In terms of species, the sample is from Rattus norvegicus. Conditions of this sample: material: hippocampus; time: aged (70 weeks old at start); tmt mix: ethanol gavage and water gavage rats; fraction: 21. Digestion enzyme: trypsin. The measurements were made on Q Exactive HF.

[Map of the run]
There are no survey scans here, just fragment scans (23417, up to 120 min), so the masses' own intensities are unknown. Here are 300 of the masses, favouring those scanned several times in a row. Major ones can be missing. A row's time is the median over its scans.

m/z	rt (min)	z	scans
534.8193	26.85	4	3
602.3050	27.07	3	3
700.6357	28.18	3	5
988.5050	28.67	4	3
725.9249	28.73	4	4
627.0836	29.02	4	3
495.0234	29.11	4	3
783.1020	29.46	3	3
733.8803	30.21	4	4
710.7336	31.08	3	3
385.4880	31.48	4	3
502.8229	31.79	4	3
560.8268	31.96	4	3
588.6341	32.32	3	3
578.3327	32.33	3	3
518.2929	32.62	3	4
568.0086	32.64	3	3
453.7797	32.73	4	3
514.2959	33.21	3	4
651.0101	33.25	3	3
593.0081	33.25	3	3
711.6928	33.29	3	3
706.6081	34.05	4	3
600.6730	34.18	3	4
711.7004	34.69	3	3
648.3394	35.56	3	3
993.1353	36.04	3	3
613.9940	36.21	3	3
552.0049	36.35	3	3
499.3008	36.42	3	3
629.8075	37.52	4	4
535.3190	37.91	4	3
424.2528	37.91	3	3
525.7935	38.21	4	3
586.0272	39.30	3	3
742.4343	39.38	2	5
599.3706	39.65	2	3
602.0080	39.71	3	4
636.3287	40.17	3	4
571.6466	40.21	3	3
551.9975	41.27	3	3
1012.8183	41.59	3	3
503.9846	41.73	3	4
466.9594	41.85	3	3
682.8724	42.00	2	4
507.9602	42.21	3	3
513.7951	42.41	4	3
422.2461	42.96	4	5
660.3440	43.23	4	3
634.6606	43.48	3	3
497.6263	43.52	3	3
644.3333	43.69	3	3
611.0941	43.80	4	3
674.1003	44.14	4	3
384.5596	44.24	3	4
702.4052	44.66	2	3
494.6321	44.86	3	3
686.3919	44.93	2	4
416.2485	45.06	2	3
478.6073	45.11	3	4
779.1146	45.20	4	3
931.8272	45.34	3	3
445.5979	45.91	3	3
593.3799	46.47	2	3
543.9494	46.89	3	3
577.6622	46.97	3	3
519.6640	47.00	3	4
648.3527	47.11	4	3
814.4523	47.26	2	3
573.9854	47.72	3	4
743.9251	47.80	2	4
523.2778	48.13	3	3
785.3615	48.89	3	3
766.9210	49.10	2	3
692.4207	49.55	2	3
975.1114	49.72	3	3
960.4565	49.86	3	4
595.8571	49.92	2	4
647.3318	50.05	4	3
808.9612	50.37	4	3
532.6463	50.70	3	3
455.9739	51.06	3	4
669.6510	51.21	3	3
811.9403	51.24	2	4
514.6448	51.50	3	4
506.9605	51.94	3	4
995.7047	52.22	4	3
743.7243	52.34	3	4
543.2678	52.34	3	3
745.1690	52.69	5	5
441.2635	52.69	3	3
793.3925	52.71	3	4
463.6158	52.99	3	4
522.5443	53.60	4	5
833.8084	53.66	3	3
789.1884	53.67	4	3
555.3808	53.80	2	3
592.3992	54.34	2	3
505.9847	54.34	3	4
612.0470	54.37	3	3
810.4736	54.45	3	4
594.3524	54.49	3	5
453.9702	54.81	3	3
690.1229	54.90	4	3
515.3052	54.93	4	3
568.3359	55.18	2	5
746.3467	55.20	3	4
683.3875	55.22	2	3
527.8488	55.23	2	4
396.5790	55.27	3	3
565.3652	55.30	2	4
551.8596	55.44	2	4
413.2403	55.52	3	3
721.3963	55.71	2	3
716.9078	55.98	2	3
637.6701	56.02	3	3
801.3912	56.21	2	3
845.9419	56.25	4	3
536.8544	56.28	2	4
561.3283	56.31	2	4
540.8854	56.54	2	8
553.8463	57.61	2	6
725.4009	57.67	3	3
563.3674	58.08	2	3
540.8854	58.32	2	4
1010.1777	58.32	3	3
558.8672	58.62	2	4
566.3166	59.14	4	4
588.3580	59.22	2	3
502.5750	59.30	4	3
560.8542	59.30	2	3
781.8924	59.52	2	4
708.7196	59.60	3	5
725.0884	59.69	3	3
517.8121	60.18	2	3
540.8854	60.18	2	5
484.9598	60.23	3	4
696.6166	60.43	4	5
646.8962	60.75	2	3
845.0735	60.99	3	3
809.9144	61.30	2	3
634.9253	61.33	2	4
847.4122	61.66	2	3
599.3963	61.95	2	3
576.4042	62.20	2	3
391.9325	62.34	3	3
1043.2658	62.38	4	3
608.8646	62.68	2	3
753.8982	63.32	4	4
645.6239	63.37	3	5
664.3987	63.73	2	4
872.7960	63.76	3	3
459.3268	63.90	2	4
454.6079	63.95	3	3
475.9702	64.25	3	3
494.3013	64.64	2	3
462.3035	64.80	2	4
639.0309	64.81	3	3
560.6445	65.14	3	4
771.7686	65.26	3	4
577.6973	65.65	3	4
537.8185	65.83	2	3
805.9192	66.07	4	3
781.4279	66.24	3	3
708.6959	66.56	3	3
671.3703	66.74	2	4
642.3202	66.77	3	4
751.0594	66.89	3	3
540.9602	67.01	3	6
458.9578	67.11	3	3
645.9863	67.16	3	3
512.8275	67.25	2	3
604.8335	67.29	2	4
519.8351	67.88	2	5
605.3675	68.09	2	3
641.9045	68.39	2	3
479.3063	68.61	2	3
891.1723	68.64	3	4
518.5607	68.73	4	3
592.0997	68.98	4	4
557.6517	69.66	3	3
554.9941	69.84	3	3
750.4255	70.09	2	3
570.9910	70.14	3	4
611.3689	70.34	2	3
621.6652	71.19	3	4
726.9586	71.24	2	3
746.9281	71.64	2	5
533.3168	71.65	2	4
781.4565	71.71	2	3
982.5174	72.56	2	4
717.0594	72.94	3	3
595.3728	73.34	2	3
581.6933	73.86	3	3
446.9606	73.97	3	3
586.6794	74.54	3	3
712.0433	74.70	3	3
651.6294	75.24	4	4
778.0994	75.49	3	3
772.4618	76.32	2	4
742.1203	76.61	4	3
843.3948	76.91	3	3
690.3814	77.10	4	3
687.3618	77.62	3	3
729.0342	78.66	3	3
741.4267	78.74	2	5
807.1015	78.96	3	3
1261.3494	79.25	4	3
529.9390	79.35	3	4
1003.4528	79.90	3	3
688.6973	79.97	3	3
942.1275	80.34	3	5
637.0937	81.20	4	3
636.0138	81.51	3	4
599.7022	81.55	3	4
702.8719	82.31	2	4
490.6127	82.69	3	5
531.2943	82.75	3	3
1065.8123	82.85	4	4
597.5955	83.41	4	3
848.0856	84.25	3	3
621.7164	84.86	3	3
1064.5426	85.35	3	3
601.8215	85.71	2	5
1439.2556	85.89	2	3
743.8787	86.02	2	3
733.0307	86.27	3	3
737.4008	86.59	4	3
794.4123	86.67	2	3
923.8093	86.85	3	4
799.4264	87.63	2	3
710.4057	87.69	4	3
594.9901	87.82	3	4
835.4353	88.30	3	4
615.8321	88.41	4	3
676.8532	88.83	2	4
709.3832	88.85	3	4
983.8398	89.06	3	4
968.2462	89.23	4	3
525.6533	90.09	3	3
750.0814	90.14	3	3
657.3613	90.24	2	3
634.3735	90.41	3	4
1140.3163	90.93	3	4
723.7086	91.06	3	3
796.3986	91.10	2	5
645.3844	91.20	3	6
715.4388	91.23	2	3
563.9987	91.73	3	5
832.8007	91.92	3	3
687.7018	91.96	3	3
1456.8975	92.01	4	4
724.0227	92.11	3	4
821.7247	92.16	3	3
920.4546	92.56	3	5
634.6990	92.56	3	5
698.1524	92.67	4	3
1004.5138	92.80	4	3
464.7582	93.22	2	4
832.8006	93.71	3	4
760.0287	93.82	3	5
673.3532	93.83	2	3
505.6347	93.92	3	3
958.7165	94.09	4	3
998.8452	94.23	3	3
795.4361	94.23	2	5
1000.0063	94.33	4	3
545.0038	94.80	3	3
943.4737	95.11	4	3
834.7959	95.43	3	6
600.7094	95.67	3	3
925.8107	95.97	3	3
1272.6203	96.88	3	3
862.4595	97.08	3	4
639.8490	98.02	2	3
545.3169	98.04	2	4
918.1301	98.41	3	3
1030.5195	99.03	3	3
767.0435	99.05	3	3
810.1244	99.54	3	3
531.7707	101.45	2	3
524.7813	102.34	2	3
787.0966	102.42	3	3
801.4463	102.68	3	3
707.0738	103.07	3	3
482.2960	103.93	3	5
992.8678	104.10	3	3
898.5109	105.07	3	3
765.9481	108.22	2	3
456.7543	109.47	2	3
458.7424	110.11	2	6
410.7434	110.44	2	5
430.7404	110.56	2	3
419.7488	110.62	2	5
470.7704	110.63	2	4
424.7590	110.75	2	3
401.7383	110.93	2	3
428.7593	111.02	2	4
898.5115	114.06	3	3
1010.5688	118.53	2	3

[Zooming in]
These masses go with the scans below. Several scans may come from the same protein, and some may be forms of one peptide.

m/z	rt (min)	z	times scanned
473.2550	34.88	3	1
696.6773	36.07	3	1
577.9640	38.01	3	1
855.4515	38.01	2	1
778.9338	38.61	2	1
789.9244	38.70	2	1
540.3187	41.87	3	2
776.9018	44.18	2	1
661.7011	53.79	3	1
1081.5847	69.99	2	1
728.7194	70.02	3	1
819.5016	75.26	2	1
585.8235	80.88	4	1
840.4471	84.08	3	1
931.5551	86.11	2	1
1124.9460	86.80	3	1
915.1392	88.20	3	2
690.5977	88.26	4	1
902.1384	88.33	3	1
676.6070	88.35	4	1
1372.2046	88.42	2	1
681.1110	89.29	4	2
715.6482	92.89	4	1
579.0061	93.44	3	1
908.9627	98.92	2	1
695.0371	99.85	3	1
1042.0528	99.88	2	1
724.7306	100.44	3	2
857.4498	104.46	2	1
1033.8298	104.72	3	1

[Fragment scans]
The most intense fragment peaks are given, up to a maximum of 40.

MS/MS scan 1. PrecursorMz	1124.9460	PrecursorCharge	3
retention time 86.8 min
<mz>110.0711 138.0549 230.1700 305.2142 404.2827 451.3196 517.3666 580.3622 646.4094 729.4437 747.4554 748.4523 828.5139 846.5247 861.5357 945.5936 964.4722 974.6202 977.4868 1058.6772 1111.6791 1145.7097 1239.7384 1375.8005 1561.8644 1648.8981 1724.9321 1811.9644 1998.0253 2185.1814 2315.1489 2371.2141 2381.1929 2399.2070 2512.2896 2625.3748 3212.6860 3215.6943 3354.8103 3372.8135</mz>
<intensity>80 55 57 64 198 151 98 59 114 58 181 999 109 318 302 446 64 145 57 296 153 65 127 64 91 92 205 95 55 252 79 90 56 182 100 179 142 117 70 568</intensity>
Explained peaks: 451.3196 y1 | 580.3622 y2 | 748.4523 y4 | 861.5357 y5 | 974.6202 y6 | 1111.6791 y7 | 1239.7384 y9 | 1724.9321 y13 | 1811.9644 y14 | 1998.0253 y16 | 2315.1489 y19 | 404.2827 b1 | 517.3666 b2 | 646.4094 b3 | 747.4554 b4 | 846.5247 b5 | 945.5936 b6 | 1058.6772 b7 | 1145.7097 b8 | 1375.8005 b10 | 1561.8644 b12 | 1648.8981 b13 | 2399.2070 b20 | 2512.2896 b21 | 2625.3748 b22 | 729.4437 b4-H2O | 828.5139 b5-H2O | 2381.1929 b20-H2O | 2371.2141 a20 | 3372.8135 precursor | 110.0711 immonium H | 305.2142 cleaved tag
Peptide matches:
1. (+304.21)-VIETVVISETGESPEC(+57.02)VGAHLLPAEK(+304.21), 0.99
From: A-kinase anchor protein 12 (Akap12, Q5QD51)

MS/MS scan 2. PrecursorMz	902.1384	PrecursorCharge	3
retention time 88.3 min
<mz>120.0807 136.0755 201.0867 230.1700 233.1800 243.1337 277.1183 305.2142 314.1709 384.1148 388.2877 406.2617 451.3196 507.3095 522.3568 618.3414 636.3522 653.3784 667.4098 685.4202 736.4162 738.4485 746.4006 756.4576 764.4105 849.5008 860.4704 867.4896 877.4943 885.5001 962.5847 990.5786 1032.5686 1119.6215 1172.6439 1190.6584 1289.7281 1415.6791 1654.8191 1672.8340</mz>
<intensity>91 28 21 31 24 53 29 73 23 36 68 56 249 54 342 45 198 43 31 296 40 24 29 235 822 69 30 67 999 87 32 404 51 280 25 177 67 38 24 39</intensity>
Explained peaks: 451.3196 y1 | 522.3568 y2 | 685.4202 y3 | 756.4576 y4 | 885.5001 y5 | 1032.5686 y6 | 1415.6791 y10 | 406.2617 b1 | 507.3095 b2 | 636.3522 b3 | 764.4105 b4 | 877.4943 b5 | 990.5786 b6 | 1119.6215 b7 | 1190.6584 b8 | 1289.7281 b9 | 1672.8340 b13 | 667.4098 y3-H2O | 738.4485 y4-H2O | 867.4896 y5-H2O | 618.3414 b3-H2O | 746.4006 b4-H2O | 860.4704 b5-NH3 | 1172.6439 b8-H2O | 1654.8191 b13-H2O | 736.4162 a4 | 849.5008 a5 | 962.5847 a6 | 201.0867 int. EA | 243.1337 int. IE | 277.1183 int. FE | 314.1709 int. IEA | 384.1148 int. NN(-17.03)GD | 120.0807 immonium F | 136.0755 immonium Y | 305.2142 cleaved tag
Peptide matches:
1. (+304.21)-TTEQLIEAVNN(-17.03)GDFEAYAK(+304.21), 0.35
2. (+304.21)-TTEQLIEAVN(-17.03)NGDFEAYAK(+304.21), 0.35
3. none of these, 0.30
From: Calcium/calmodulin-dependent protein kinase type II subunit beta (Camk2b, P08413), if the peptide is right

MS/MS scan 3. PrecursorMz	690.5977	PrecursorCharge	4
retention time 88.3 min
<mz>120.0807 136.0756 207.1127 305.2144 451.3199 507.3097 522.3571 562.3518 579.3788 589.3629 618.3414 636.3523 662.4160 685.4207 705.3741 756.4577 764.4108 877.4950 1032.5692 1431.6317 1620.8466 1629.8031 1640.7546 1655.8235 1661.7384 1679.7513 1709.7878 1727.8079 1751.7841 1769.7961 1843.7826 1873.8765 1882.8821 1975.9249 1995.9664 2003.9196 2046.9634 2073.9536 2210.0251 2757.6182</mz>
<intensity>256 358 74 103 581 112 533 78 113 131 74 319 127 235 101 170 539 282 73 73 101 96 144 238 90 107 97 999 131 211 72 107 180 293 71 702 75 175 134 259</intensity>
Explained peaks: 451.3199 y1 | 522.3571 y2 | 685.4207 y3 | 756.4577 y4 | 1032.5692 y6 | 1640.7546 y12 | 1769.7961 y13 | 1882.8821 y14 | 1995.9664 y15 | 507.3097 b2 | 636.3523 b3 | 764.4108 b4 | 877.4950 b5 | 1727.8079 b13 | 2003.9196 b15 | 1751.7841 y13-H2O | 618.3414 b3-H2O | 1709.7878 b13-H2O | 1975.9249 a15 | 120.0807 immonium F | 136.0756 immonium Y | 305.2144 cleaved tag
Peptide matches:
1. (+304.21)-TTEQLIEAVNNGDFEAYAK(+304.21) and a calcium ion in place of two protons (+37.947 Da), position not fixed by the fragments, 0.90
From: Calcium/calmodulin-dependent protein kinase type II subunit beta (Camk2b, P08413)

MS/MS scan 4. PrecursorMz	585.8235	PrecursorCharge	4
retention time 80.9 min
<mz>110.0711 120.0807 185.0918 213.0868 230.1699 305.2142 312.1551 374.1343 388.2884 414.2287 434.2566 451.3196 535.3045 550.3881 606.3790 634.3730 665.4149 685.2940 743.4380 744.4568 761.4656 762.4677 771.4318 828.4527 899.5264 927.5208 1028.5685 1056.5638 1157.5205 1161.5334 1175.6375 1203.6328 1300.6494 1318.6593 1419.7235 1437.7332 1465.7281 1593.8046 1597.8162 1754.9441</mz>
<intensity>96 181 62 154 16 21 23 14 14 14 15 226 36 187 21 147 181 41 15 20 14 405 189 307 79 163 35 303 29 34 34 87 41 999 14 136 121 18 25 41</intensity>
Explained peaks: none made
Peptide matches: no reliable match

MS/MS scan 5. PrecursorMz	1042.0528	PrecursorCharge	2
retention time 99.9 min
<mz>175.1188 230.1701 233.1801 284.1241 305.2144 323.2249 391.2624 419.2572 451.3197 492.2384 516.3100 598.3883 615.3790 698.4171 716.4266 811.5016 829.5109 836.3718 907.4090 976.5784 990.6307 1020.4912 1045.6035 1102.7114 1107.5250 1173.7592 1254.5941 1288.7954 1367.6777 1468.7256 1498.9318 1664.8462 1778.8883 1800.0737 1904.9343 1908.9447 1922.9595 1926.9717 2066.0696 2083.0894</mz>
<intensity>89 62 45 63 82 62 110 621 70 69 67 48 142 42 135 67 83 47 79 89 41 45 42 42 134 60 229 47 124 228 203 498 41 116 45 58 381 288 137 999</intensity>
Explained peaks: 175.1188 y1 | 492.2384 y3 | 836.3718 y6 | 907.4090 y7 | 1020.4912 y8 | 1107.5250 y9 | 1254.5941 y10 | 1367.6777 y11 | 1468.7256 y12 | 1664.8462 y14 | 419.2572 b1 | 516.3100 b2 | 615.3790 b3 | 716.4266 b4 | 829.5109 b5 | 976.5784 b6 | 698.4171 b4-H2O | 811.5016 b5-H2O | 1045.6035 b7-H2O | 391.2624 a1 | 2083.0894 precursor | 305.2144 cleaved tag
Peptide matches:
1. (+304.21)-NPVTIFSLATNEMWR, 0.99
From: Single-stranded DNA-binding protein, mitochondrial (Ssbp1, P28042)

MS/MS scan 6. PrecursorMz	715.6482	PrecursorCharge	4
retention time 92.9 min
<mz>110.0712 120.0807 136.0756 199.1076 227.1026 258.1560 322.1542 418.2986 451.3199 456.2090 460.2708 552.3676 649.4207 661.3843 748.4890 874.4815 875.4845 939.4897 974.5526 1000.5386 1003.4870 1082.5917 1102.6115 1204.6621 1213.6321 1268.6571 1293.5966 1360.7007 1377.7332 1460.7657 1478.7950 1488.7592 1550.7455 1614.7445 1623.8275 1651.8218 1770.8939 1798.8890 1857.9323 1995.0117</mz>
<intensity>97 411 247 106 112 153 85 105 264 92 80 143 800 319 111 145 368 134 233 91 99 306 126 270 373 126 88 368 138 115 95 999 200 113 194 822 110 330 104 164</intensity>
Explained peaks: 451.3199 y1 | 552.3676 y2 | 649.4207 y3 | 748.4890 y4 | 418.2986 b1 | 1082.5917 b7 | 1213.6321 b8 | 1360.7007 b9 | 1488.7592 b10 | 1651.8218 b11 | 1798.8890 b12 | 1995.0117 b14-H2O | 1460.7657 a10 | 1623.8275 a11 | 1770.8939 a12 | 199.1076 int. PT | 110.0712 immonium H | 120.0807 immonium F | 136.0756 immonium Y
Peptide matches:
1. (+304.21)-IAVDHNQMFQYFITVVPTK(+304.21), 0.99
From: Endoplasmic reticulum-Golgi intermediate compartment protein (Ergic2, A6IN52)

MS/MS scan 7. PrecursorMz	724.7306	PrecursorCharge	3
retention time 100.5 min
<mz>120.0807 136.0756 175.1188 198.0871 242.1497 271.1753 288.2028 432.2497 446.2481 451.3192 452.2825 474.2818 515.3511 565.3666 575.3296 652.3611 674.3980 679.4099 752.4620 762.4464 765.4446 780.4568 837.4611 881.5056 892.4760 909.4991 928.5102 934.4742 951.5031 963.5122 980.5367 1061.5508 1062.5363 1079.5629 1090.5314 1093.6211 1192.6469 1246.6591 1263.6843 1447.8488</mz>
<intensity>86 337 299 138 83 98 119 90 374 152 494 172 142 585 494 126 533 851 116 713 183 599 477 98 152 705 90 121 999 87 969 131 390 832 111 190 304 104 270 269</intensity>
Explained peaks: 175.1188 y1 | 288.2028 y2 | 474.2818 y3 | 575.3296 y4 | 674.3980 y5 | 837.4611 y6 | 951.5031 y7 | 1079.5629 y8 | 1192.6469 y9 | 1263.6843 y10 | 452.2825 b1 | 565.3666 b2 | 679.4099 b3 | 780.4568 b4 | 909.4991 b5 | 980.5367 b6 | 1093.6211 b7 | 271.1753 y2-NH3 | 934.4742 y7-NH3 | 1061.5508 y8-H2O | 1062.5363 y8-NH3 | 1246.6591 y10-NH3 | 762.4464 b4-H2O | 892.4760 b5-NH3 | 963.5122 b6-NH3 | 752.4620 a4 | 881.5056 a5 | 242.1497 int. LQ | 120.0807 immonium F | 136.0756 immonium Y
Peptide matches:
1. (+304.21)-FLNTEALQNYVTWLR, 0.99
From: Myb-binding protein 1A (Mybbp1a, O35821)

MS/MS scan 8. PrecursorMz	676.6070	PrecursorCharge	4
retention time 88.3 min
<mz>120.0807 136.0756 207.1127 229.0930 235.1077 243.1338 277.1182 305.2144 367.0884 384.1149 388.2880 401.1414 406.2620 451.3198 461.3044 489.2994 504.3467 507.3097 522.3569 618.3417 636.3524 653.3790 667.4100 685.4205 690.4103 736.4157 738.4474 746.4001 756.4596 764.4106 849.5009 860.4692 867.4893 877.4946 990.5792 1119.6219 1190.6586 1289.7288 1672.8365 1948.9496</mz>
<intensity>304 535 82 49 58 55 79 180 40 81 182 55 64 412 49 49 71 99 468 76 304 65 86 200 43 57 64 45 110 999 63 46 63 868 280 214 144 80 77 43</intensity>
Against scan 3, this peptide measures about 55.96 Da lighter. The peaks in common include that scan's b2, b3, b4, b5, y1, y2, y3 and y4.
Explained peaks: 451.3198 y1 | 522.3569 y2 | 685.4205 y3 | 756.4596 y4 | 867.4893 y5 | 406.2620 b1 | 507.3097 b2 | 636.3524 b3 | 764.4106 b4 | 877.4946 b5 | 990.5792 b6 | 1119.6219 b7 | 1190.6586 b8 | 1289.7288 b9 | 504.3467 y2-H2O | 667.4100 y3-H2O | 738.4474 y4-H2O | 489.2994 b2-H2O | 618.3417 b3-H2O | 746.4001 b4-H2O | 860.4692 b5-NH3 | 1672.8365 b13-NH3 | 736.4157 a4 | 849.5009 a5 | 207.1127 int. AY-CO | 229.0930 int. NN | 235.1077 int. AY | 243.1338 int. IE | 401.1414 int. NNGD | 120.0807 immonium F | 136.0756 immonium Y | 305.2144 cleaved tag
Peptide matches:
1. (+304.21)-TTEQLIEAVNNGDFE(-18.01)AYAK(+304.21), 0.60
2. (+304.21)-TTEQLIEAVNNGD(-18.01)FEAYAK(+304.21), 0.30
3. none of these, 0.10
From: Calcium/calmodulin-dependent protein kinase type II subunit beta (Camk2b, P08413)

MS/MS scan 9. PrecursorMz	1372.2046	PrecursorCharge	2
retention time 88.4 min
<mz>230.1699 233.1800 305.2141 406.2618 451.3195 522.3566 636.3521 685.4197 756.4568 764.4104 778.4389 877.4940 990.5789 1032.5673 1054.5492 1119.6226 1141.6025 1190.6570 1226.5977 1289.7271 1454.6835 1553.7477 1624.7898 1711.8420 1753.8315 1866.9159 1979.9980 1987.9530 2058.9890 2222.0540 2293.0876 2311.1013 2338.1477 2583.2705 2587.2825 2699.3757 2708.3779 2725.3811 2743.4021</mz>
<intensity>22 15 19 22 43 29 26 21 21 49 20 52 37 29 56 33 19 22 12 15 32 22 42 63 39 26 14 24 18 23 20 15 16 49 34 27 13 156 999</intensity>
Relative to scan 3, this peptide measures about 15.97 Da lighter. The peaks in common include that scan's b3, b4, b5, y1, y2, y3, y4 and y6. Moved by the same mass: scan 3's b13 to 1711.8420, b15 to 1987.9530, y12 to 1624.7898, y13 to 1753.8315, y14 to 1866.9159.
Explained peaks: 451.3195 y1 | 522.3566 y2 | 685.4197 y3 | 756.4568 y4 | 1032.5673 y6 | 1226.5977 y8 | 1454.6835 y10 | 1553.7477 y11 | 1624.7898 y12 | 1753.8315 y13 | 1866.9159 y14 | 1979.9980 y15 | 2338.1477 y18 | 406.2618 b1 | 636.3521 b3 | 764.4104 b4 | 877.4940 b5 | 990.5789 b6 | 1119.6226 b7 | 1190.6570 b8 | 1289.7271 b9 | 1711.8420 b13 | 1987.9530 b15 | 2058.9890 b16 | 2222.0540 b17 | 2293.0876 b18 | 2743.4021 precursor | 305.2141 cleaved tag
Peptide matches:
1. (+304.21)-TTEQLIEAVNNGDFEAYAK(+304.21), carrying a sodium ion in place of a proton (+21.982 Da) at an undetermined site, 0.90
From: Calcium/calmodulin-dependent protein kinase type II subunit beta (Camk2b, P08413)

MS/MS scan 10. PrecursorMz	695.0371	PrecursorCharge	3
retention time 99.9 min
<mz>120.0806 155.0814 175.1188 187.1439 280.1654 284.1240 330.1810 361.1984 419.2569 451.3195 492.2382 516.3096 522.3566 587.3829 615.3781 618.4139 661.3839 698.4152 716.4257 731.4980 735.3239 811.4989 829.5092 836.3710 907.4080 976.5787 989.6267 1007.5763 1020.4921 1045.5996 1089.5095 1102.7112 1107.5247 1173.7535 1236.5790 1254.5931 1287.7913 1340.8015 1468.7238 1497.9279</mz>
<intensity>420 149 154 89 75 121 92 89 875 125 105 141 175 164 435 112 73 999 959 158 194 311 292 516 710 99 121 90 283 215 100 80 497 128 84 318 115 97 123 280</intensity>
The same neutral mass as scan 5, at another charge and at about the same time. The peaks in common include that scan's y1, y3, y6, y7, y8, y9, y10 and y12.
Explained peaks: 175.1188 y1 | 361.1984 y2 | 492.2382 y3 | 735.3239 y5 | 836.3710 y6 | 907.4080 y7 | 1020.4921 y8 | 1107.5247 y9 | 1254.5931 y10 | 1468.7238 y12 | 419.2569 b1 | 516.3096 b2 | 615.3781 b3 | 716.4257 b4 | 829.5092 b5 | 976.5787 b6 | 1089.5095 y9-H2O | 1236.5790 y10-H2O | 698.4152 b4-H2O | 811.4989 b5-H2O | 1045.5996 b7-H2O | 587.3829 a3 | 120.0806 immonium F
Peptide matches:
1. (+304.21)-NPVTIFSLATNEMWR, 0.99
From: Single-stranded DNA-binding protein, mitochondrial (Ssbp1, P28042)

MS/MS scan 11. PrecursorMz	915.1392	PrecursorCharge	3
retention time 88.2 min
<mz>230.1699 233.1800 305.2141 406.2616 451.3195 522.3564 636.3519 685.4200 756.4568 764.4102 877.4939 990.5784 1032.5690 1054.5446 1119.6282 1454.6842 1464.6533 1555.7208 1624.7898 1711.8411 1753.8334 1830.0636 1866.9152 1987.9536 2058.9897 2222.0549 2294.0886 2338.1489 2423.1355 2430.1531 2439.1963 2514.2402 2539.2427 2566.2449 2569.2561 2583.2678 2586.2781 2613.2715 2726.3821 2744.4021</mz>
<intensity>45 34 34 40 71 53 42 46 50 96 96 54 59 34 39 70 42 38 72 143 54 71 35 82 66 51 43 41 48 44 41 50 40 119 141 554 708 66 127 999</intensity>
Same neutral mass as scan 9, in a different charge state and at about the same time. Recurring here: scan 9's y3, y4, y6, y10, y12, y13, y14 and y18.
Explained peaks: 451.3195 y1 | 522.3564 y2 | 685.4200 y3 | 756.4568 y4 | 1032.5690 y6 | 1454.6842 y10 | 1624.7898 y12 | 1753.8334 y13 | 1866.9152 y14 | 2338.1489 y18 | 406.2616 b1 | 636.3519 b3 | 764.4102 b4 | 877.4939 b5 | 990.5784 b6 | 1119.6282 b7 | 1711.8411 b13 | 1987.9536 b15 | 2058.9897 b16 | 2222.0549 b17 | 305.2141 cleaved tag
Peptide matches:
1. (+304.21)-TTEQLIEAVNNGDFEAYAK(+304.21) plus a sodium ion in place of a proton (+21.982 Da), site not determined, 0.90
From: Calcium/calmodulin-dependent protein kinase type II subunit beta (Camk2b, P08413)

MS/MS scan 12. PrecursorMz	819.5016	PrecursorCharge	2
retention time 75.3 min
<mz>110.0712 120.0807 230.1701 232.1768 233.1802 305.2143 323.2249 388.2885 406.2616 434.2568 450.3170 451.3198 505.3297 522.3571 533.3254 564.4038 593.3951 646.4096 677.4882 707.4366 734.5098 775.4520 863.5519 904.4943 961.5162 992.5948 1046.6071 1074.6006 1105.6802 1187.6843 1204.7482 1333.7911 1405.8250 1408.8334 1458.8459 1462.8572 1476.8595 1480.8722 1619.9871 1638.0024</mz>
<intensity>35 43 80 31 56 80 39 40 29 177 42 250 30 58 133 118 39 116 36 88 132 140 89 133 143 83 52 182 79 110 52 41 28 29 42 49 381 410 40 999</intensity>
Explained peaks: 451.3198 y1 | 564.4038 y2 | 677.4882 y3 | 734.5098 y4 | 863.5519 y5 | 992.5948 y6 | 1105.6802 y7 | 1204.7482 y8 | 434.2568 b1 | 533.3254 b2 | 646.4096 b3 | 775.4520 b4 | 904.4943 b5 | 961.5162 b6 | 1074.6006 b7 | 1187.6843 b8 | 406.2616 a1 | 505.3297 a2 | 1046.6071 a7 | 1638.0024 precursor | 305.2143 cleaved tag
Peptide matches:
1. (+304.21)-EVLEEGLLK(+304.21), 0.99
From: Myb-binding protein 1A (Mybbp1a, O35821)

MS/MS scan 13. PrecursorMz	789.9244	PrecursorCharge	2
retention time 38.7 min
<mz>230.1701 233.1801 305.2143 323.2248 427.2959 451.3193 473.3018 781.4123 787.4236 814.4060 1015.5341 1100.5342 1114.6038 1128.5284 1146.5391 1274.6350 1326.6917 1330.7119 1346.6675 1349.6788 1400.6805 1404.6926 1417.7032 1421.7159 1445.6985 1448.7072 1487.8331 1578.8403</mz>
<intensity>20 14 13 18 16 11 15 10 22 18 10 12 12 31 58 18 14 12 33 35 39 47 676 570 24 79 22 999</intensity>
Explained peaks: 451.3193 y1 | 787.4236 y4 | 1015.5341 y6 | 1114.6038 y7 | 1128.5284 b7 | 1100.5342 a7 | 781.4123 precursor-NH3^2 | 1578.8403 precursor | 305.2143 cleaved tag
Peptide matches:
1. (+304.21)-C(+57.02)VVENAEK(+304.21) with a sodium ion in place of a proton (+21.982 Da) (unlocalised), 0.40
2. none of these, 0.60
From: Sodium-dependent neutral amino acid transporter SLC6A17 (Slc6a17, P31662), if the peptide is right

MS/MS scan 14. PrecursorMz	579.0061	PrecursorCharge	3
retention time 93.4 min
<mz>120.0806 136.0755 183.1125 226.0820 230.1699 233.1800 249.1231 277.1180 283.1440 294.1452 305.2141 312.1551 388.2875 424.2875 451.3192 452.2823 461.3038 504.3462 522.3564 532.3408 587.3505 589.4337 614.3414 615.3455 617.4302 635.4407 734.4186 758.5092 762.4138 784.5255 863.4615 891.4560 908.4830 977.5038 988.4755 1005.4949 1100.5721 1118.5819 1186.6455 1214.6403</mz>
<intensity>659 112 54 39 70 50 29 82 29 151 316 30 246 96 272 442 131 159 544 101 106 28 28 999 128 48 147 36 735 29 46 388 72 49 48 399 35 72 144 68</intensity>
Explained peaks: none made
Peptide matches: none found

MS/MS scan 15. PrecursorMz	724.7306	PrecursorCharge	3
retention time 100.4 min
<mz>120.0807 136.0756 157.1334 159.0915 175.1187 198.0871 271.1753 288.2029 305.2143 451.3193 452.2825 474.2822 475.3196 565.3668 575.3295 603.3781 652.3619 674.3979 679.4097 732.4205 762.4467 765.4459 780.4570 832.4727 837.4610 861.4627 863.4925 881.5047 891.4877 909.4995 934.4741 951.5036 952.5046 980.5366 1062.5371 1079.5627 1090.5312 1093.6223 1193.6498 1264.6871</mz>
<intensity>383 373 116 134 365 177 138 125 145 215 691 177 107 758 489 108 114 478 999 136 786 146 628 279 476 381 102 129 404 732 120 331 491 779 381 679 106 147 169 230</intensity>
Same precursor as scan 7 and at about the same time. Shared peaks include scan 7's y1, y2, y3, y4, y5, y6, y7 and y8.
Explained peaks: 175.1187 y1 | 288.2029 y2 | 474.2822 y3 | 575.3295 y4 | 674.3979 y5 | 837.4610 y6 | 951.5036 y7 | 1079.5627 y8 | 452.2825 b1 | 565.3668 b2 | 679.4097 b3 | 780.4570 b4 | 909.4995 b5 | 980.5366 b6 | 1093.6223 b7 | 271.1753 y2-NH3 | 934.4741 y7-NH3 | 1062.5371 y8-NH3 | 762.4467 b4-H2O | 891.4877 b5-H2O | 881.5047 a5 | 120.0807 immonium F | 136.0756 immonium Y | 159.0915 immonium W | 305.2143 cleaved tag
Peptide matches:
1. (+304.21)-FLNTEALQNYVTWLR, 0.99
From: Myb-binding protein 1A (Mybbp1a, O35821)

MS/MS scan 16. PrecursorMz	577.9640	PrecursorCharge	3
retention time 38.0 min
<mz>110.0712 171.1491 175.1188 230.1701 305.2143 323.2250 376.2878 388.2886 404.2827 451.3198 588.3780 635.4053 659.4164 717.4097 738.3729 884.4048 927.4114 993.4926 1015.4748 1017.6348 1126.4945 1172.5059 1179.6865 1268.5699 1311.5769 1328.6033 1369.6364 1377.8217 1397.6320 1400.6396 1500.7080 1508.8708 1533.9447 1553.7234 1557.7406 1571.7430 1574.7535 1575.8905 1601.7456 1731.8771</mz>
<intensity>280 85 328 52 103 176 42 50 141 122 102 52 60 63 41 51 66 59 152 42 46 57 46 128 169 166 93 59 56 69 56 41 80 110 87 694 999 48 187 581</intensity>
Explained peaks: 175.1188 y1 | 738.3729 y6 | 993.4926 y9 | 1328.6033 y12 | 404.2827 b1 | 1311.5769 y12-NH3 | 376.2878 a1 | 1731.8771 precursor | 110.0712 immonium H | 305.2143 cleaved tag
Peptide matches:
1. (+304.21)-VPSEAPSPMPTHR with a sodium ion in place of a proton (+21.982 Da) (unlocalised), 0.40
2. none of these, 0.60
From: Sodium-dependent neutral amino acid transporter SLC6A17 (Slc6a17, P31662), if the peptide is right

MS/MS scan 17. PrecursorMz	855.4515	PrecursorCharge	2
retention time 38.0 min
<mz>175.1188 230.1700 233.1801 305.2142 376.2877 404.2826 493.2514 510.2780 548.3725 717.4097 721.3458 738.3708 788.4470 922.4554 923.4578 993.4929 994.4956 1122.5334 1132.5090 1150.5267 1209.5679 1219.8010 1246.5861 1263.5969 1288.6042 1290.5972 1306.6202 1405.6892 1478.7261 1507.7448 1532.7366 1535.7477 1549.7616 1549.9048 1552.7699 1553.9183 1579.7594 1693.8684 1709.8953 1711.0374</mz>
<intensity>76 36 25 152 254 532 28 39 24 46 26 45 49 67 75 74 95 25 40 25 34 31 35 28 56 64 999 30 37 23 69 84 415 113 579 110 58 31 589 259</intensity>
Explained peaks: 175.1188 y1 | 510.2780 y4 | 738.3708 y6 | 922.4554 y8 | 993.4929 y9 | 1122.5334 y10 | 1209.5679 y11 | 1306.6202 y12 | 404.2826 b1 | 717.4097 b4 | 788.4470 b5 | 493.2514 y4-NH3 | 721.3458 y6-NH3 | 1288.6042 y12-H2O | 376.2877 a1 | 1709.8953 precursor | 305.2142 cleaved tag | 923.4578 y8+i
Peptide matches:
1. (+304.21)-VPSEAPSPMPTHR, 0.99
From: Sodium-dependent neutral amino acid transporter SLC6A17 (Slc6a17, P31662)

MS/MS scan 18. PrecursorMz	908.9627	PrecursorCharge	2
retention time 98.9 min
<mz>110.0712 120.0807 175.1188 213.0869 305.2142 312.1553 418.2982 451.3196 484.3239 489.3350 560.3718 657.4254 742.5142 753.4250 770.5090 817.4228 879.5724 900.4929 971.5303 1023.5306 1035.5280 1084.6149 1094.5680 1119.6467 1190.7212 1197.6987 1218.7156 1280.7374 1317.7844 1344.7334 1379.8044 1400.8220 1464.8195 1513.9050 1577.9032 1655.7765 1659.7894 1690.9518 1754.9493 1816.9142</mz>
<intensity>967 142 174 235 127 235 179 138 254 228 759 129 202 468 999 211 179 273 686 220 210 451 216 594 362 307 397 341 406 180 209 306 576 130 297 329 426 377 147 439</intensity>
Explained peaks: 175.1188 y1 | 1816.9142 precursor | 120.0807 immonium F | 305.2142 cleaved tag
Peptide matches:
1. (+304.21)-EMLGFSPGWFWR, 0.60
2. none of these, 0.40
From: Sodium-dependent serotonin transporter (Slc6a4, P31652), if the peptide is right
Further peaks fit a co-eluting peptide: (+304.21)-LAAPIHPDVVM(+15.99)LIAFPGDILM(+15.99)R [z=3] - 489.3350 b2 | 560.3718 b3 | 657.4254 b4 | 770.5090 b5 | 817.4228 y7 | 1035.5280 y9 | 1119.6467 b8 | 1218.7156 b9 | 1317.7844 b10 | 1464.8195 b11 | 1577.9032 b12

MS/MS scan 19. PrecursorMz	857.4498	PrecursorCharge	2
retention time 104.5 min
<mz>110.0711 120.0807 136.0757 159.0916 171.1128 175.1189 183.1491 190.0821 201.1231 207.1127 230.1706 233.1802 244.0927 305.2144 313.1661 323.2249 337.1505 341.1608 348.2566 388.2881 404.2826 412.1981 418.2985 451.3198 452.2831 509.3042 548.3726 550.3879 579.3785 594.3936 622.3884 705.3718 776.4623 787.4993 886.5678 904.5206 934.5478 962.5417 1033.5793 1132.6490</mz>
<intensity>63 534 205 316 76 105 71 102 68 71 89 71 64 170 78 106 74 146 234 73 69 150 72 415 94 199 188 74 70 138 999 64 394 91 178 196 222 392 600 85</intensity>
Explained peaks: 190.0821 y2 | 337.1505 y3 | 452.2831 b1 | 509.3042 b2 | 622.3884 b3 | 776.4623 b5 | 962.5417 b6 | 1033.5793 b7 | 1132.6490 b8 | 594.3936 a3 | 934.5478 a6 | 171.1128 int. GL | 341.1608 int. PGW | 412.1981 int. PGWA | 120.0807 immonium F | 159.0916 immonium W | 305.2144 cleaved tag
Peptide matches:
1. (+304.21)-FGLPGWAVASSFGN, 0.99
From: Pantothenate kinase 2 (Pank2, F1LT70)

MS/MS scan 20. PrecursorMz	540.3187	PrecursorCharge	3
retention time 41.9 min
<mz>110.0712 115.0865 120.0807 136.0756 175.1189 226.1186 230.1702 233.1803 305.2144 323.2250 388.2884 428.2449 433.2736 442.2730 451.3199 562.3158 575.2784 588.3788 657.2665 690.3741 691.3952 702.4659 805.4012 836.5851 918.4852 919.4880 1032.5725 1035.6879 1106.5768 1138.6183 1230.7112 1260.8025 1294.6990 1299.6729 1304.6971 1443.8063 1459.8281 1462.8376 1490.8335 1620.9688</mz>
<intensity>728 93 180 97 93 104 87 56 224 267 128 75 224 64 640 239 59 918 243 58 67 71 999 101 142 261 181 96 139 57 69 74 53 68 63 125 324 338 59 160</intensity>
Explained peaks: 451.3199 y1 | 588.3788 y2 | 433.2736 b1 | 562.3158 b2 | 690.3741 b3 | 805.4012 b4 | 918.4852 b5 | 110.0712 immonium H | 305.2144 cleaved tag
Peptide matches:
1. (+304.21)-QEQDLLHK(+304.21), 0.99
From: Myb-binding protein 1A (Mybbp1a, O35821)

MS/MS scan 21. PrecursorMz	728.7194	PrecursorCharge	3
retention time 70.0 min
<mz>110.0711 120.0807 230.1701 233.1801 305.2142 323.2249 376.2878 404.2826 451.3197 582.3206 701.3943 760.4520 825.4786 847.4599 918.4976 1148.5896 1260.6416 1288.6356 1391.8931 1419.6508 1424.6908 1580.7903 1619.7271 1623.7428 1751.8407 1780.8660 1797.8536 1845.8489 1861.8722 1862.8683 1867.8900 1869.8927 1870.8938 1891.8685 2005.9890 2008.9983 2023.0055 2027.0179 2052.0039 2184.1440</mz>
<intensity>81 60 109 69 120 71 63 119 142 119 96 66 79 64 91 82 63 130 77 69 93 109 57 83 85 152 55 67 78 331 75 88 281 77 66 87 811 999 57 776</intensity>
Explained peaks: 451.3197 y1 | 825.4786 y5 | 1148.5896 y8 | 1424.6908 y10 | 1580.7903 y12 | 1780.8660 y14 | 404.2826 b1 | 760.4520 b5 | 1288.6356 b9 | 376.2878 a1 | 1260.6416 a9 | 2184.1440 precursor | 120.0807 immonium F | 305.2142 cleaved tag
Peptide matches:
1. (+304.21)-VAEGVFETEAPGGYK(+304.21) + a sodium ion in place of a proton (+21.982 Da) (site open), 0.90
From: Glyoxalase domain-containing protein 4 (Glod4, Q5I0D1)

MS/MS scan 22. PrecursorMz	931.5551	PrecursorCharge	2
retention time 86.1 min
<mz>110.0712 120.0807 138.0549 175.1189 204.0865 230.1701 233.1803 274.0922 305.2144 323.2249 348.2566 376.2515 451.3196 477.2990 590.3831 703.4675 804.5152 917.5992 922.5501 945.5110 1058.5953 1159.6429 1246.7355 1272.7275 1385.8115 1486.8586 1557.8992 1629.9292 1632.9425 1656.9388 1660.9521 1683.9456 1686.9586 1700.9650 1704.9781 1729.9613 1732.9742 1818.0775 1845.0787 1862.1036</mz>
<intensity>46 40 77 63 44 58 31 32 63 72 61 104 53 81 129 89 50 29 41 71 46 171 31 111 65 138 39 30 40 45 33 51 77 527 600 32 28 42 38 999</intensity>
Explained peaks: 175.1189 y1 | 945.5110 y9 | 1058.5953 y10 | 1159.6429 y11 | 1272.7275 y12 | 1385.8115 y13 | 1486.8586 y14 | 376.2515 b1 | 477.2990 b2 | 590.3831 b3 | 703.4675 b4 | 804.5152 b5 | 917.5992 b6 | 1246.7355 b9 | 348.2566 a1 | 922.5501 precursor-H2O^2 | 1862.1036 precursor | 305.2144 cleaved tag
Peptide matches:
1. (+304.21)-ATLITITNNIGSIAR, 0.99
From: Pantothenate kinase 2 (Pank2, F1LT70)

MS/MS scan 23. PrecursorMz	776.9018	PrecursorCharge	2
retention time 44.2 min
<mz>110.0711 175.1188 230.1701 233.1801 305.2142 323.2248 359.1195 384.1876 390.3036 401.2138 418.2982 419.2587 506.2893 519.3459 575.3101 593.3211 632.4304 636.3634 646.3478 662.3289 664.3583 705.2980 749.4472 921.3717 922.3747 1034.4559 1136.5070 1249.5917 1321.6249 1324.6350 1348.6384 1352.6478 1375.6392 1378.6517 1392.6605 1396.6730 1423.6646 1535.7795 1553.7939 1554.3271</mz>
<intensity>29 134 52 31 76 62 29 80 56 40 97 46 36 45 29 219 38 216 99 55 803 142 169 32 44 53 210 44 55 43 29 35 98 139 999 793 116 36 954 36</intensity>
Explained peaks: 175.1188 y1 | 401.2138 y3 | 705.2980 y6 | 921.3717 y8 | 1034.4559 y9 | 418.2982 b1 | 519.3459 b2 | 632.4304 b3 | 384.1876 y3-NH3 | 390.3036 a1 | 305.2142 cleaved tag
Peptide matches:
1. (+304.21)-ITISEGSC(+57.02)PER, 0.90
From: Poly(rC) binding protein 4 (Pcbp4, A0A8I5ZYH1)

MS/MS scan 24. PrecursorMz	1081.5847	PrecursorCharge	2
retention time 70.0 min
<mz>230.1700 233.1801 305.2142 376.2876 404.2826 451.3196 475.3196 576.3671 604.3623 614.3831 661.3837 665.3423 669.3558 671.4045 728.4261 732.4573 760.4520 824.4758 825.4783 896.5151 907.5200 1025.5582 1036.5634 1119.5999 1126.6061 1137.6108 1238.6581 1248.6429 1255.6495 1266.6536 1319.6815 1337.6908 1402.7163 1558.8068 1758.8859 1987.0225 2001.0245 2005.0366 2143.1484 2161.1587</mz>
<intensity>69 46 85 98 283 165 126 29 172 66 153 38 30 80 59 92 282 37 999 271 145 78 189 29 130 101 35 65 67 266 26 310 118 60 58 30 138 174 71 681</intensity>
Relative to scan 21, this peptide measures about 21.98 Da lighter. The peaks in common include that scan's b1, b5, y1 and y5. Moved by the same mass: scan 21's b9 to 1266.6536, y8 to 1126.6061, y10 to 1402.7163, y12 to 1558.8068, y14 to 1758.8859.
Explained peaks: 451.3196 y1 | 614.3831 y2 | 671.4045 y3 | 728.4261 y4 | 825.4783 y5 | 896.5151 y6 | 1025.5582 y7 | 1126.6061 y8 | 1255.6495 y9 | 1402.7163 y10 | 1558.8068 y12 | 1758.8859 y14 | 404.2826 b1 | 475.3196 b2 | 604.3623 b3 | 661.3837 b4 | 760.4520 b5 | 907.5200 b6 | 1036.5634 b7 | 1137.6108 b8 | 1266.6536 b9 | 1337.6908 b10 | 1119.5999 b8-H2O | 1248.6429 b9-H2O | 1319.6815 b10-H2O | 376.2876 a1 | 576.3671 a3 | 732.4573 a5 | 1238.6581 a9 | 305.2142 cleaved tag
Peptide matches:
1. (+304.21)-VAEGVFETEAPGGYK(+304.21), 0.99
From: Glyoxalase domain-containing protein 4 (Glod4, Q5I0D1)

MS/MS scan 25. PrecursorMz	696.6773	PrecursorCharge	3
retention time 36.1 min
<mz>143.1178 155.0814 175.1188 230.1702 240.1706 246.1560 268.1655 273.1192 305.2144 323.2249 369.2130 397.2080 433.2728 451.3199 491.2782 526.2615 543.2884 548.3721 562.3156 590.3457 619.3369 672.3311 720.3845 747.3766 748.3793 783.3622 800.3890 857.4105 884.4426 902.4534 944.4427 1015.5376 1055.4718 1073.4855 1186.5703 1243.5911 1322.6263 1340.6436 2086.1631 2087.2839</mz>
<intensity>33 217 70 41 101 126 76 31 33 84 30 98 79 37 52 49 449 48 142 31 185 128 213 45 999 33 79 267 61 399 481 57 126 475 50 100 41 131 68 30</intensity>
Explained peaks: 175.1188 y1 | 246.1560 y2 | 543.2884 y5 | 672.3311 y6 | 800.3890 y7 | 857.4105 y8 | 944.4427 y9 | 1073.4855 y10 | 1186.5703 y11 | 1243.5911 y12 | 1340.6436 y13 | 433.2728 b2 | 562.3156 b3 | 619.3369 b4 | 748.3793 b5 | 902.4534 b7 | 1015.5376 b8 | 526.2615 y5-NH3 | 783.3622 y7-NH3 | 1055.4718 y10-H2O | 1322.6263 y13-H2O | 884.4426 b7-H2O | 720.3845 a5 | 155.0814 int. PG | 268.1655 int. PGI | 273.1192 int. SGQ | 397.2080 int. EPGI | 305.2144 cleaved tag
Peptide matches:
1. (+304.21)-GAEGEPGIESGQEPAEAR, 0.99
From: Next to BRCA1 gene 1 protein (Nbr1, Q501R9)

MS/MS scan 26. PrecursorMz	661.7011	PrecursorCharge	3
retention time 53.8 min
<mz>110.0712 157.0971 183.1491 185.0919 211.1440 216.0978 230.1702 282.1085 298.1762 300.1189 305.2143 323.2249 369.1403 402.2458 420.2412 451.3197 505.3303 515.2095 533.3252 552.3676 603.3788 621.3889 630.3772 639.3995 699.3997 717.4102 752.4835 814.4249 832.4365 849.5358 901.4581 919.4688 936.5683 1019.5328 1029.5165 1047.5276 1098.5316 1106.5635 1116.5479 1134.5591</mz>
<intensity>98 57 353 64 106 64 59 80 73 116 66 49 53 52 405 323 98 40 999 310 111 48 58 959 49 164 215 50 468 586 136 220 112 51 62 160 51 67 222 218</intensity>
Explained peaks: 451.3197 y1 | 552.3676 y2 | 639.3995 y3 | 752.4835 y4 | 849.5358 y5 | 936.5683 y6 | 420.2412 b1 | 533.3252 b2 | 630.3772 b3 | 717.4102 b4 | 832.4365 b5 | 919.4688 b6 | 1047.5276 b7 | 1134.5591 b8 | 621.3889 y3-H2O | 699.3997 b4-H2O | 814.4249 b5-H2O | 901.4581 b6-H2O | 1029.5165 b7-H2O | 1116.5479 b8-H2O | 505.3303 a2 | 1019.5328 a7 | 1106.5635 a8 | 157.0971 int. PS-CO | 183.1491 int. IP-CO | 185.0919 int. PS | 211.1440 int. IP | 216.0978 int. SQ | 282.1085 int. PSD-H2O | 298.1762 int. IPS | 300.1189 int. PSD | 515.2095 int. PSDSQ | 305.2143 cleaved tag
Peptide matches:
1. (+304.21)-DIPSDSQSPISTK(+304.21), 0.99
From: Myb-binding protein 1A (Mybbp1a, O35821)

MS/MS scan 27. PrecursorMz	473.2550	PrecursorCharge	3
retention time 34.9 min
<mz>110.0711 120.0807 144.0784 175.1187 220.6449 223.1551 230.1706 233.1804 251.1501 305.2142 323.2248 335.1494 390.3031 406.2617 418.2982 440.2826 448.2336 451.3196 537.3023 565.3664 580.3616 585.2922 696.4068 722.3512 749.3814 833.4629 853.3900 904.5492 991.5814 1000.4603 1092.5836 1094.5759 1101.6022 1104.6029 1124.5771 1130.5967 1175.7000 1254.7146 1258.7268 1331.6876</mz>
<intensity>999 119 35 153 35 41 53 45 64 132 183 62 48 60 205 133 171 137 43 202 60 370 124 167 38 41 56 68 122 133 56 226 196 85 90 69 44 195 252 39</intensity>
Explained peaks: 175.1187 y1 | 335.1494 y2 | 448.2336 y3 | 585.2922 y4 | 722.3512 y5 | 853.3900 y6 | 1000.4603 y7 | 418.2982 b1 | 565.3664 b2 | 696.4068 b3 | 833.4629 b4 | 390.3031 a1 | 223.1551 int. HL-CO | 251.1501 int. HL | 110.0711 immonium H | 120.0807 immonium F | 305.2142 cleaved tag
Peptide matches:
1. (+304.21)-IFMHHLC(+57.02)R, 0.99
From: Myb-binding protein 1A (Mybbp1a, O35821)

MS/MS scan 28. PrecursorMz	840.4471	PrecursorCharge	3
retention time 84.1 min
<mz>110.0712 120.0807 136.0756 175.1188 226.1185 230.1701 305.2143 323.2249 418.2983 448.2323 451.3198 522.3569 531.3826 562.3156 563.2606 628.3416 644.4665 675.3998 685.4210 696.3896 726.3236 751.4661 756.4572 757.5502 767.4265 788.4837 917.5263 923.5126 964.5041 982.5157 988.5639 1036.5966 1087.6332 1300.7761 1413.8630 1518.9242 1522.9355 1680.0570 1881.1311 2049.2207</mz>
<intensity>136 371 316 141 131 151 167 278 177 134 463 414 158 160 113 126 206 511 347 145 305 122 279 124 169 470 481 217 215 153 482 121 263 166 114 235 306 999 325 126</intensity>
Against scan 9, this peptide measures about 224.08 Da lighter. Shared peaks include that scan's y1, y2, y3 and y4.
Explained peaks: 451.3198 y1 | 522.3569 y2 | 685.4210 y3 | 756.4572 y4 | 562.3156 b2 | 675.3998 b3 | 788.4837 b4 | 917.5263 b5 | 988.5639 b6 | 1087.6332 b7 | 120.0807 immonium F | 136.0756 immonium Y | 305.2143 cleaved tag
Peptide matches:
1. (+304.21)-EQLIEAVNNGDFEAYAK(+304.21), 0.99
From: Calcium/calmodulin-dependent protein kinase type II subunit beta (Camk2b, P08413)

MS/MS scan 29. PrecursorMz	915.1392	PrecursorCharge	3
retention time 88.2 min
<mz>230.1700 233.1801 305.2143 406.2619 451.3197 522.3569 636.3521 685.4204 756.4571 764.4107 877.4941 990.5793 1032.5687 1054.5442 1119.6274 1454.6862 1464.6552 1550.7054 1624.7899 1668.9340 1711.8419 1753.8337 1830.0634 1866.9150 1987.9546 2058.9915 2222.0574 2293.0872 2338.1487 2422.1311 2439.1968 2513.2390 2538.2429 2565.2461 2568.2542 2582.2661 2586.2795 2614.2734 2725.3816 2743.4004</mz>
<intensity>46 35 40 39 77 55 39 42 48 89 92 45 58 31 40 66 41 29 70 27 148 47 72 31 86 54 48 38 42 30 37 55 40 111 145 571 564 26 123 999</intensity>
The same precursor as scan 11 and at about the same time. Recurring here: scan 11's y3, y4, y6, y10, y12, y13, y14 and y18.
Explained peaks: 451.3197 y1 | 522.3569 y2 | 685.4204 y3 | 756.4571 y4 | 1032.5687 y6 | 1454.6862 y10 | 1624.7899 y12 | 1753.8337 y13 | 1866.9150 y14 | 2338.1487 y18 | 406.2619 b1 | 636.3521 b3 | 764.4107 b4 | 877.4941 b5 | 990.5793 b6 | 1119.6274 b7 | 1711.8419 b13 | 1987.9546 b15 | 2058.9915 b16 | 2222.0574 b17 | 2293.0872 b18 | 2743.4004 precursor | 305.2143 cleaved tag
Peptide matches:
1. (+304.21)-TTEQLIEAVNNGDFEAYAK(+304.21) with a sodium ion in place of a proton (+21.982 Da); the site is not settled, 0.90
From: Calcium/calmodulin-dependent protein kinase type II subunit beta (Camk2b, P08413)

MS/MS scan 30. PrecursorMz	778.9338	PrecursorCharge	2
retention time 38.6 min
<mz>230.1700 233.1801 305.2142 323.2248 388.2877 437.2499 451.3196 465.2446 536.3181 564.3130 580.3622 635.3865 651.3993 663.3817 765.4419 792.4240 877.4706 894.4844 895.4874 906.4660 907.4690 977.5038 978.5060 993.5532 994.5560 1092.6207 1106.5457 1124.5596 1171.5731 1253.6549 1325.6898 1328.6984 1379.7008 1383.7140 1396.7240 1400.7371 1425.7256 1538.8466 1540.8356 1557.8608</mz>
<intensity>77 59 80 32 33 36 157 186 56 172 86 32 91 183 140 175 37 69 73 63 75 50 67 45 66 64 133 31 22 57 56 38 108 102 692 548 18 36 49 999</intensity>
Explained peaks: 451.3196 y1 | 580.3622 y2 | 651.3993 y3 | 765.4419 y4 | 894.4844 y5 | 993.5532 y6 | 1092.6207 y7 | 465.2446 b1 | 564.3130 b2 | 663.3817 b3 | 792.4240 b4 | 906.4660 b5 | 977.5038 b6 | 1106.5457 b7 | 437.2499 a1 | 536.3181 a2 | 635.3865 a3 | 305.2142 cleaved tag | 895.4874 y5+i
Peptide matches:
1. (+304.21)-C(+57.02)VVENAEK(+304.21), 0.99
From: Sodium-dependent neutral amino acid transporter SLC6A17 (Slc6a17, P31662)

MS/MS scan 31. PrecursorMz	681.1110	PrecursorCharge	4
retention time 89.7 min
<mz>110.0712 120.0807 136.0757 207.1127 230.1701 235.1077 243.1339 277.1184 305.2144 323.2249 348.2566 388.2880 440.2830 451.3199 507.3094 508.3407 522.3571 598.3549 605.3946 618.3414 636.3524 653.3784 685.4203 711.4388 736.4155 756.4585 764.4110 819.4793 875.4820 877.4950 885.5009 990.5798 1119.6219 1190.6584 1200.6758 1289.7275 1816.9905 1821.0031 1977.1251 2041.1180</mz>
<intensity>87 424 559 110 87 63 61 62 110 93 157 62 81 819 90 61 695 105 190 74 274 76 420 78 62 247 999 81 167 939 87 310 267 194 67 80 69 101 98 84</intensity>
Against scan 9, this peptide measures about 21.98 Da lighter. Recurring here: that scan's b6, b7, b8, b9, y1, y2, y3 and y4.
Explained peaks: 451.3199 y1 | 522.3571 y2 | 685.4203 y3 | 756.4585 y4 | 885.5009 y5 | 507.3094 b2 | 636.3524 b3 | 764.4110 b4 | 877.4950 b5 | 990.5798 b6 | 1119.6219 b7 | 1190.6584 b8 | 1289.7275 b9 | 618.3414 b3-H2O | 736.4155 a4 | 207.1127 int. AY-CO | 235.1077 int. AY | 243.1339 int. IE | 277.1184 int. FE | 120.0807 immonium F | 136.0757 immonium Y | 305.2144 cleaved tag
Peptide matches:
1. (+304.21)-TTEQLIEAVNNGDFEAYAK(+304.21), 0.99
From: Calcium/calmodulin-dependent protein kinase type II subunit beta (Camk2b, P08413)

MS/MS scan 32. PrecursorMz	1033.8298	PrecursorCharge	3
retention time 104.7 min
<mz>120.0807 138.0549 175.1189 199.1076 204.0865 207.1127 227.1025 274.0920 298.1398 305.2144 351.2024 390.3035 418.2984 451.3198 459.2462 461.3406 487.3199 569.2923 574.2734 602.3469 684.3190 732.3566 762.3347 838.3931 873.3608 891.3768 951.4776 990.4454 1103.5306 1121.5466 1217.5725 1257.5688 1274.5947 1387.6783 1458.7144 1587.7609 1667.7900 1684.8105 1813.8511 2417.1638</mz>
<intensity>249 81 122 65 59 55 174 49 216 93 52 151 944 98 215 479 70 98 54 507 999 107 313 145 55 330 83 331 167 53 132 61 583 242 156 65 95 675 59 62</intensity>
Explained peaks: 175.1189 y1 | 459.2462 y3 | 574.2734 y4 | 762.3347 y6 | 891.3768 y7 | 990.4454 y8 | 1103.5306 y9 | 1217.5725 y10 | 1274.5947 y11 | 1387.6783 y12 | 1458.7144 y13 | 1587.7609 y14 | 1684.8105 y15 | 1813.8511 y16 | 418.2984 b1 | 569.2923 b2 | 684.3190 b3 | 838.3931 b5 | 951.4776 b6 | 873.3608 y7-H2O | 1257.5688 y11-NH3 | 1667.7900 y15-NH3 | 1121.5466 b8-H2O | 390.3035 a1 | 199.1076 int. EP-CO | 227.1025 int. EP | 298.1398 int. PEA | 120.0807 immonium F | 305.2144 cleaved tag
Peptide matches:
1. (+304.21)-IC(+47.98)DPGLTSFEPEALGNLVEGMDFHR, 0.90
From: Calcium/calmodulin-dependent protein kinase type II subunit beta (Camk2b, P08413)

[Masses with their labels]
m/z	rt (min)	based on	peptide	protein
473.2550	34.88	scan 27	(+304.21)-IFMHHLC(+57.02)R	Mybbp1a
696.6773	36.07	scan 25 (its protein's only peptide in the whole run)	(+304.21)-GAEGEPGIESGQEPAEAR	Nbr1 (rests on one peptide)
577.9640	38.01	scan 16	(+304.21)-VPSEAPSPMPTHR with a sodium ion in place of a proton (+21.982 Da); the site is not settled (only a guess)	Slc6a17, if the peptide is right
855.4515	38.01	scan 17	(+304.21)-VPSEAPSPMPTHR	Slc6a17
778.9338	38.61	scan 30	(+304.21)-C(+57.02)VVENAEK(+304.21)	Slc6a17
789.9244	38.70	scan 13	(+304.21)-C(+57.02)VVENAEK(+304.21), carrying a sodium ion in place of a proton (+21.982 Da) at an undetermined site (only a guess)	Slc6a17, if the peptide is right
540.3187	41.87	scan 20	(+304.21)-QEQDLLHK(+304.21)	Mybbp1a
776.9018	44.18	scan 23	(+304.21)-ITISEGSC(+57.02)PER	Pcbp4
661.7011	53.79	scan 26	(+304.21)-DIPSDSQSPISTK(+304.21)	Mybbp1a
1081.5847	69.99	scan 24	(+304.21)-VAEGVFETEAPGGYK(+304.21)	Glod4
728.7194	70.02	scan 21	(+304.21)-VAEGVFETEAPGGYK(+304.21) with a sodium ion in place of a proton (+21.982 Da) (unlocalised)	Glod4
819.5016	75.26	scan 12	(+304.21)-EVLEEGLLK(+304.21)	Mybbp1a
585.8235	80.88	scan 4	unknown	-
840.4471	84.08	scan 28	(+304.21)-EQLIEAVNNGDFEAYAK(+304.21)	Camk2b
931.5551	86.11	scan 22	(+304.21)-ATLITITNNIGSIAR	Pank2
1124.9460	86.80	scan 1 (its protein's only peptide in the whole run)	(+304.21)-VIETVVISETGESPEC(+57.02)VGAHLLPAEK(+304.21)	Akap12 (rests on one peptide)
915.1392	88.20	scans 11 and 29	(+304.21)-TTEQLIEAVNNGDFEAYAK(+304.21) with a sodium ion in place of a proton (+21.982 Da); the site is not settled	Camk2b
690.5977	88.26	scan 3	(+304.21)-TTEQLIEAVNNGDFEAYAK(+304.21) and a calcium ion in place of two protons (+37.947 Da), position not fixed by the fragments	Camk2b
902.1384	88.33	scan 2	(+304.21)-TTEQLIEAVNN(-17.03)GDFEAYAK(+304.21) (only a guess)	Camk2b, if the peptide is right
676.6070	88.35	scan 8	(+304.21)-TTEQLIEAVNNGDFE(-18.01)AYAK(+304.21) (site uncertain)	Camk2b
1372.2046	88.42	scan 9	(+304.21)-TTEQLIEAVNNGDFEAYAK(+304.21), carrying a sodium ion in place of a proton (+21.982 Da) at an undetermined site	Camk2b
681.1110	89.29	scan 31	(+304.21)-TTEQLIEAVNNGDFEAYAK(+304.21)	Camk2b
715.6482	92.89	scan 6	(+304.21)-IAVDHNQMFQYFITVVPTK(+304.21)	Ergic2
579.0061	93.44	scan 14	unknown	-
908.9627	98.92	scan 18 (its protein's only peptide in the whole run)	(+304.21)-EMLGFSPGWFWR (uncertain)	Slc6a4, if the peptide is right (rests on one peptide)
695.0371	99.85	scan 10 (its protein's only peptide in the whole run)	(+304.21)-NPVTIFSLATNEMWR	Ssbp1 (rests on one peptide)
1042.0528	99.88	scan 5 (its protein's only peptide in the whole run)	(+304.21)-NPVTIFSLATNEMWR	Ssbp1 (rests on one peptide)
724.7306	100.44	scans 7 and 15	(+304.21)-FLNTEALQNYVTWLR	Mybbp1a
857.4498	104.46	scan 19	(+304.21)-FGLPGWAVASSFGN	Pank2
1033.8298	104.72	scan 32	(+304.21)-IC(+47.98)DPGLTSFEPEALGNLVEGMDFHR	Camk2b

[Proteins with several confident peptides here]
- Scans 3, 8, 9, 11, 28, 29, 31 and 32: 3 peptides of Calcium/calmodulin-dependent protein kinase type II subunit beta (Camk2b, P08413). These scans cover residues 417-460 of its 542 residues. Scan 2 may belong here too.
- Scans 7, 12, 15, 20, 26 and 27: 5 peptides of Myb-binding protein 1A (Mybbp1a, O35821). These scans cover residues 285-293, 395-409, 865-872, 876-883 and 1159-1171 of its 1344 residues.
- Scans 17 and 30: 2 peptides of Sodium-dependent neutral amino acid transporter SLC6A17 (Slc6a17, P31662). These scans cover residues 366-373 and 680-692 of its 727 residues. Scans 13 and 16 may belong here too.
- Scans 19 and 22: 2 peptides of Pantothenate kinase 2 (Pank2, F1LT70). These scans cover residues 347-360 and 378-392 of its 456 residues.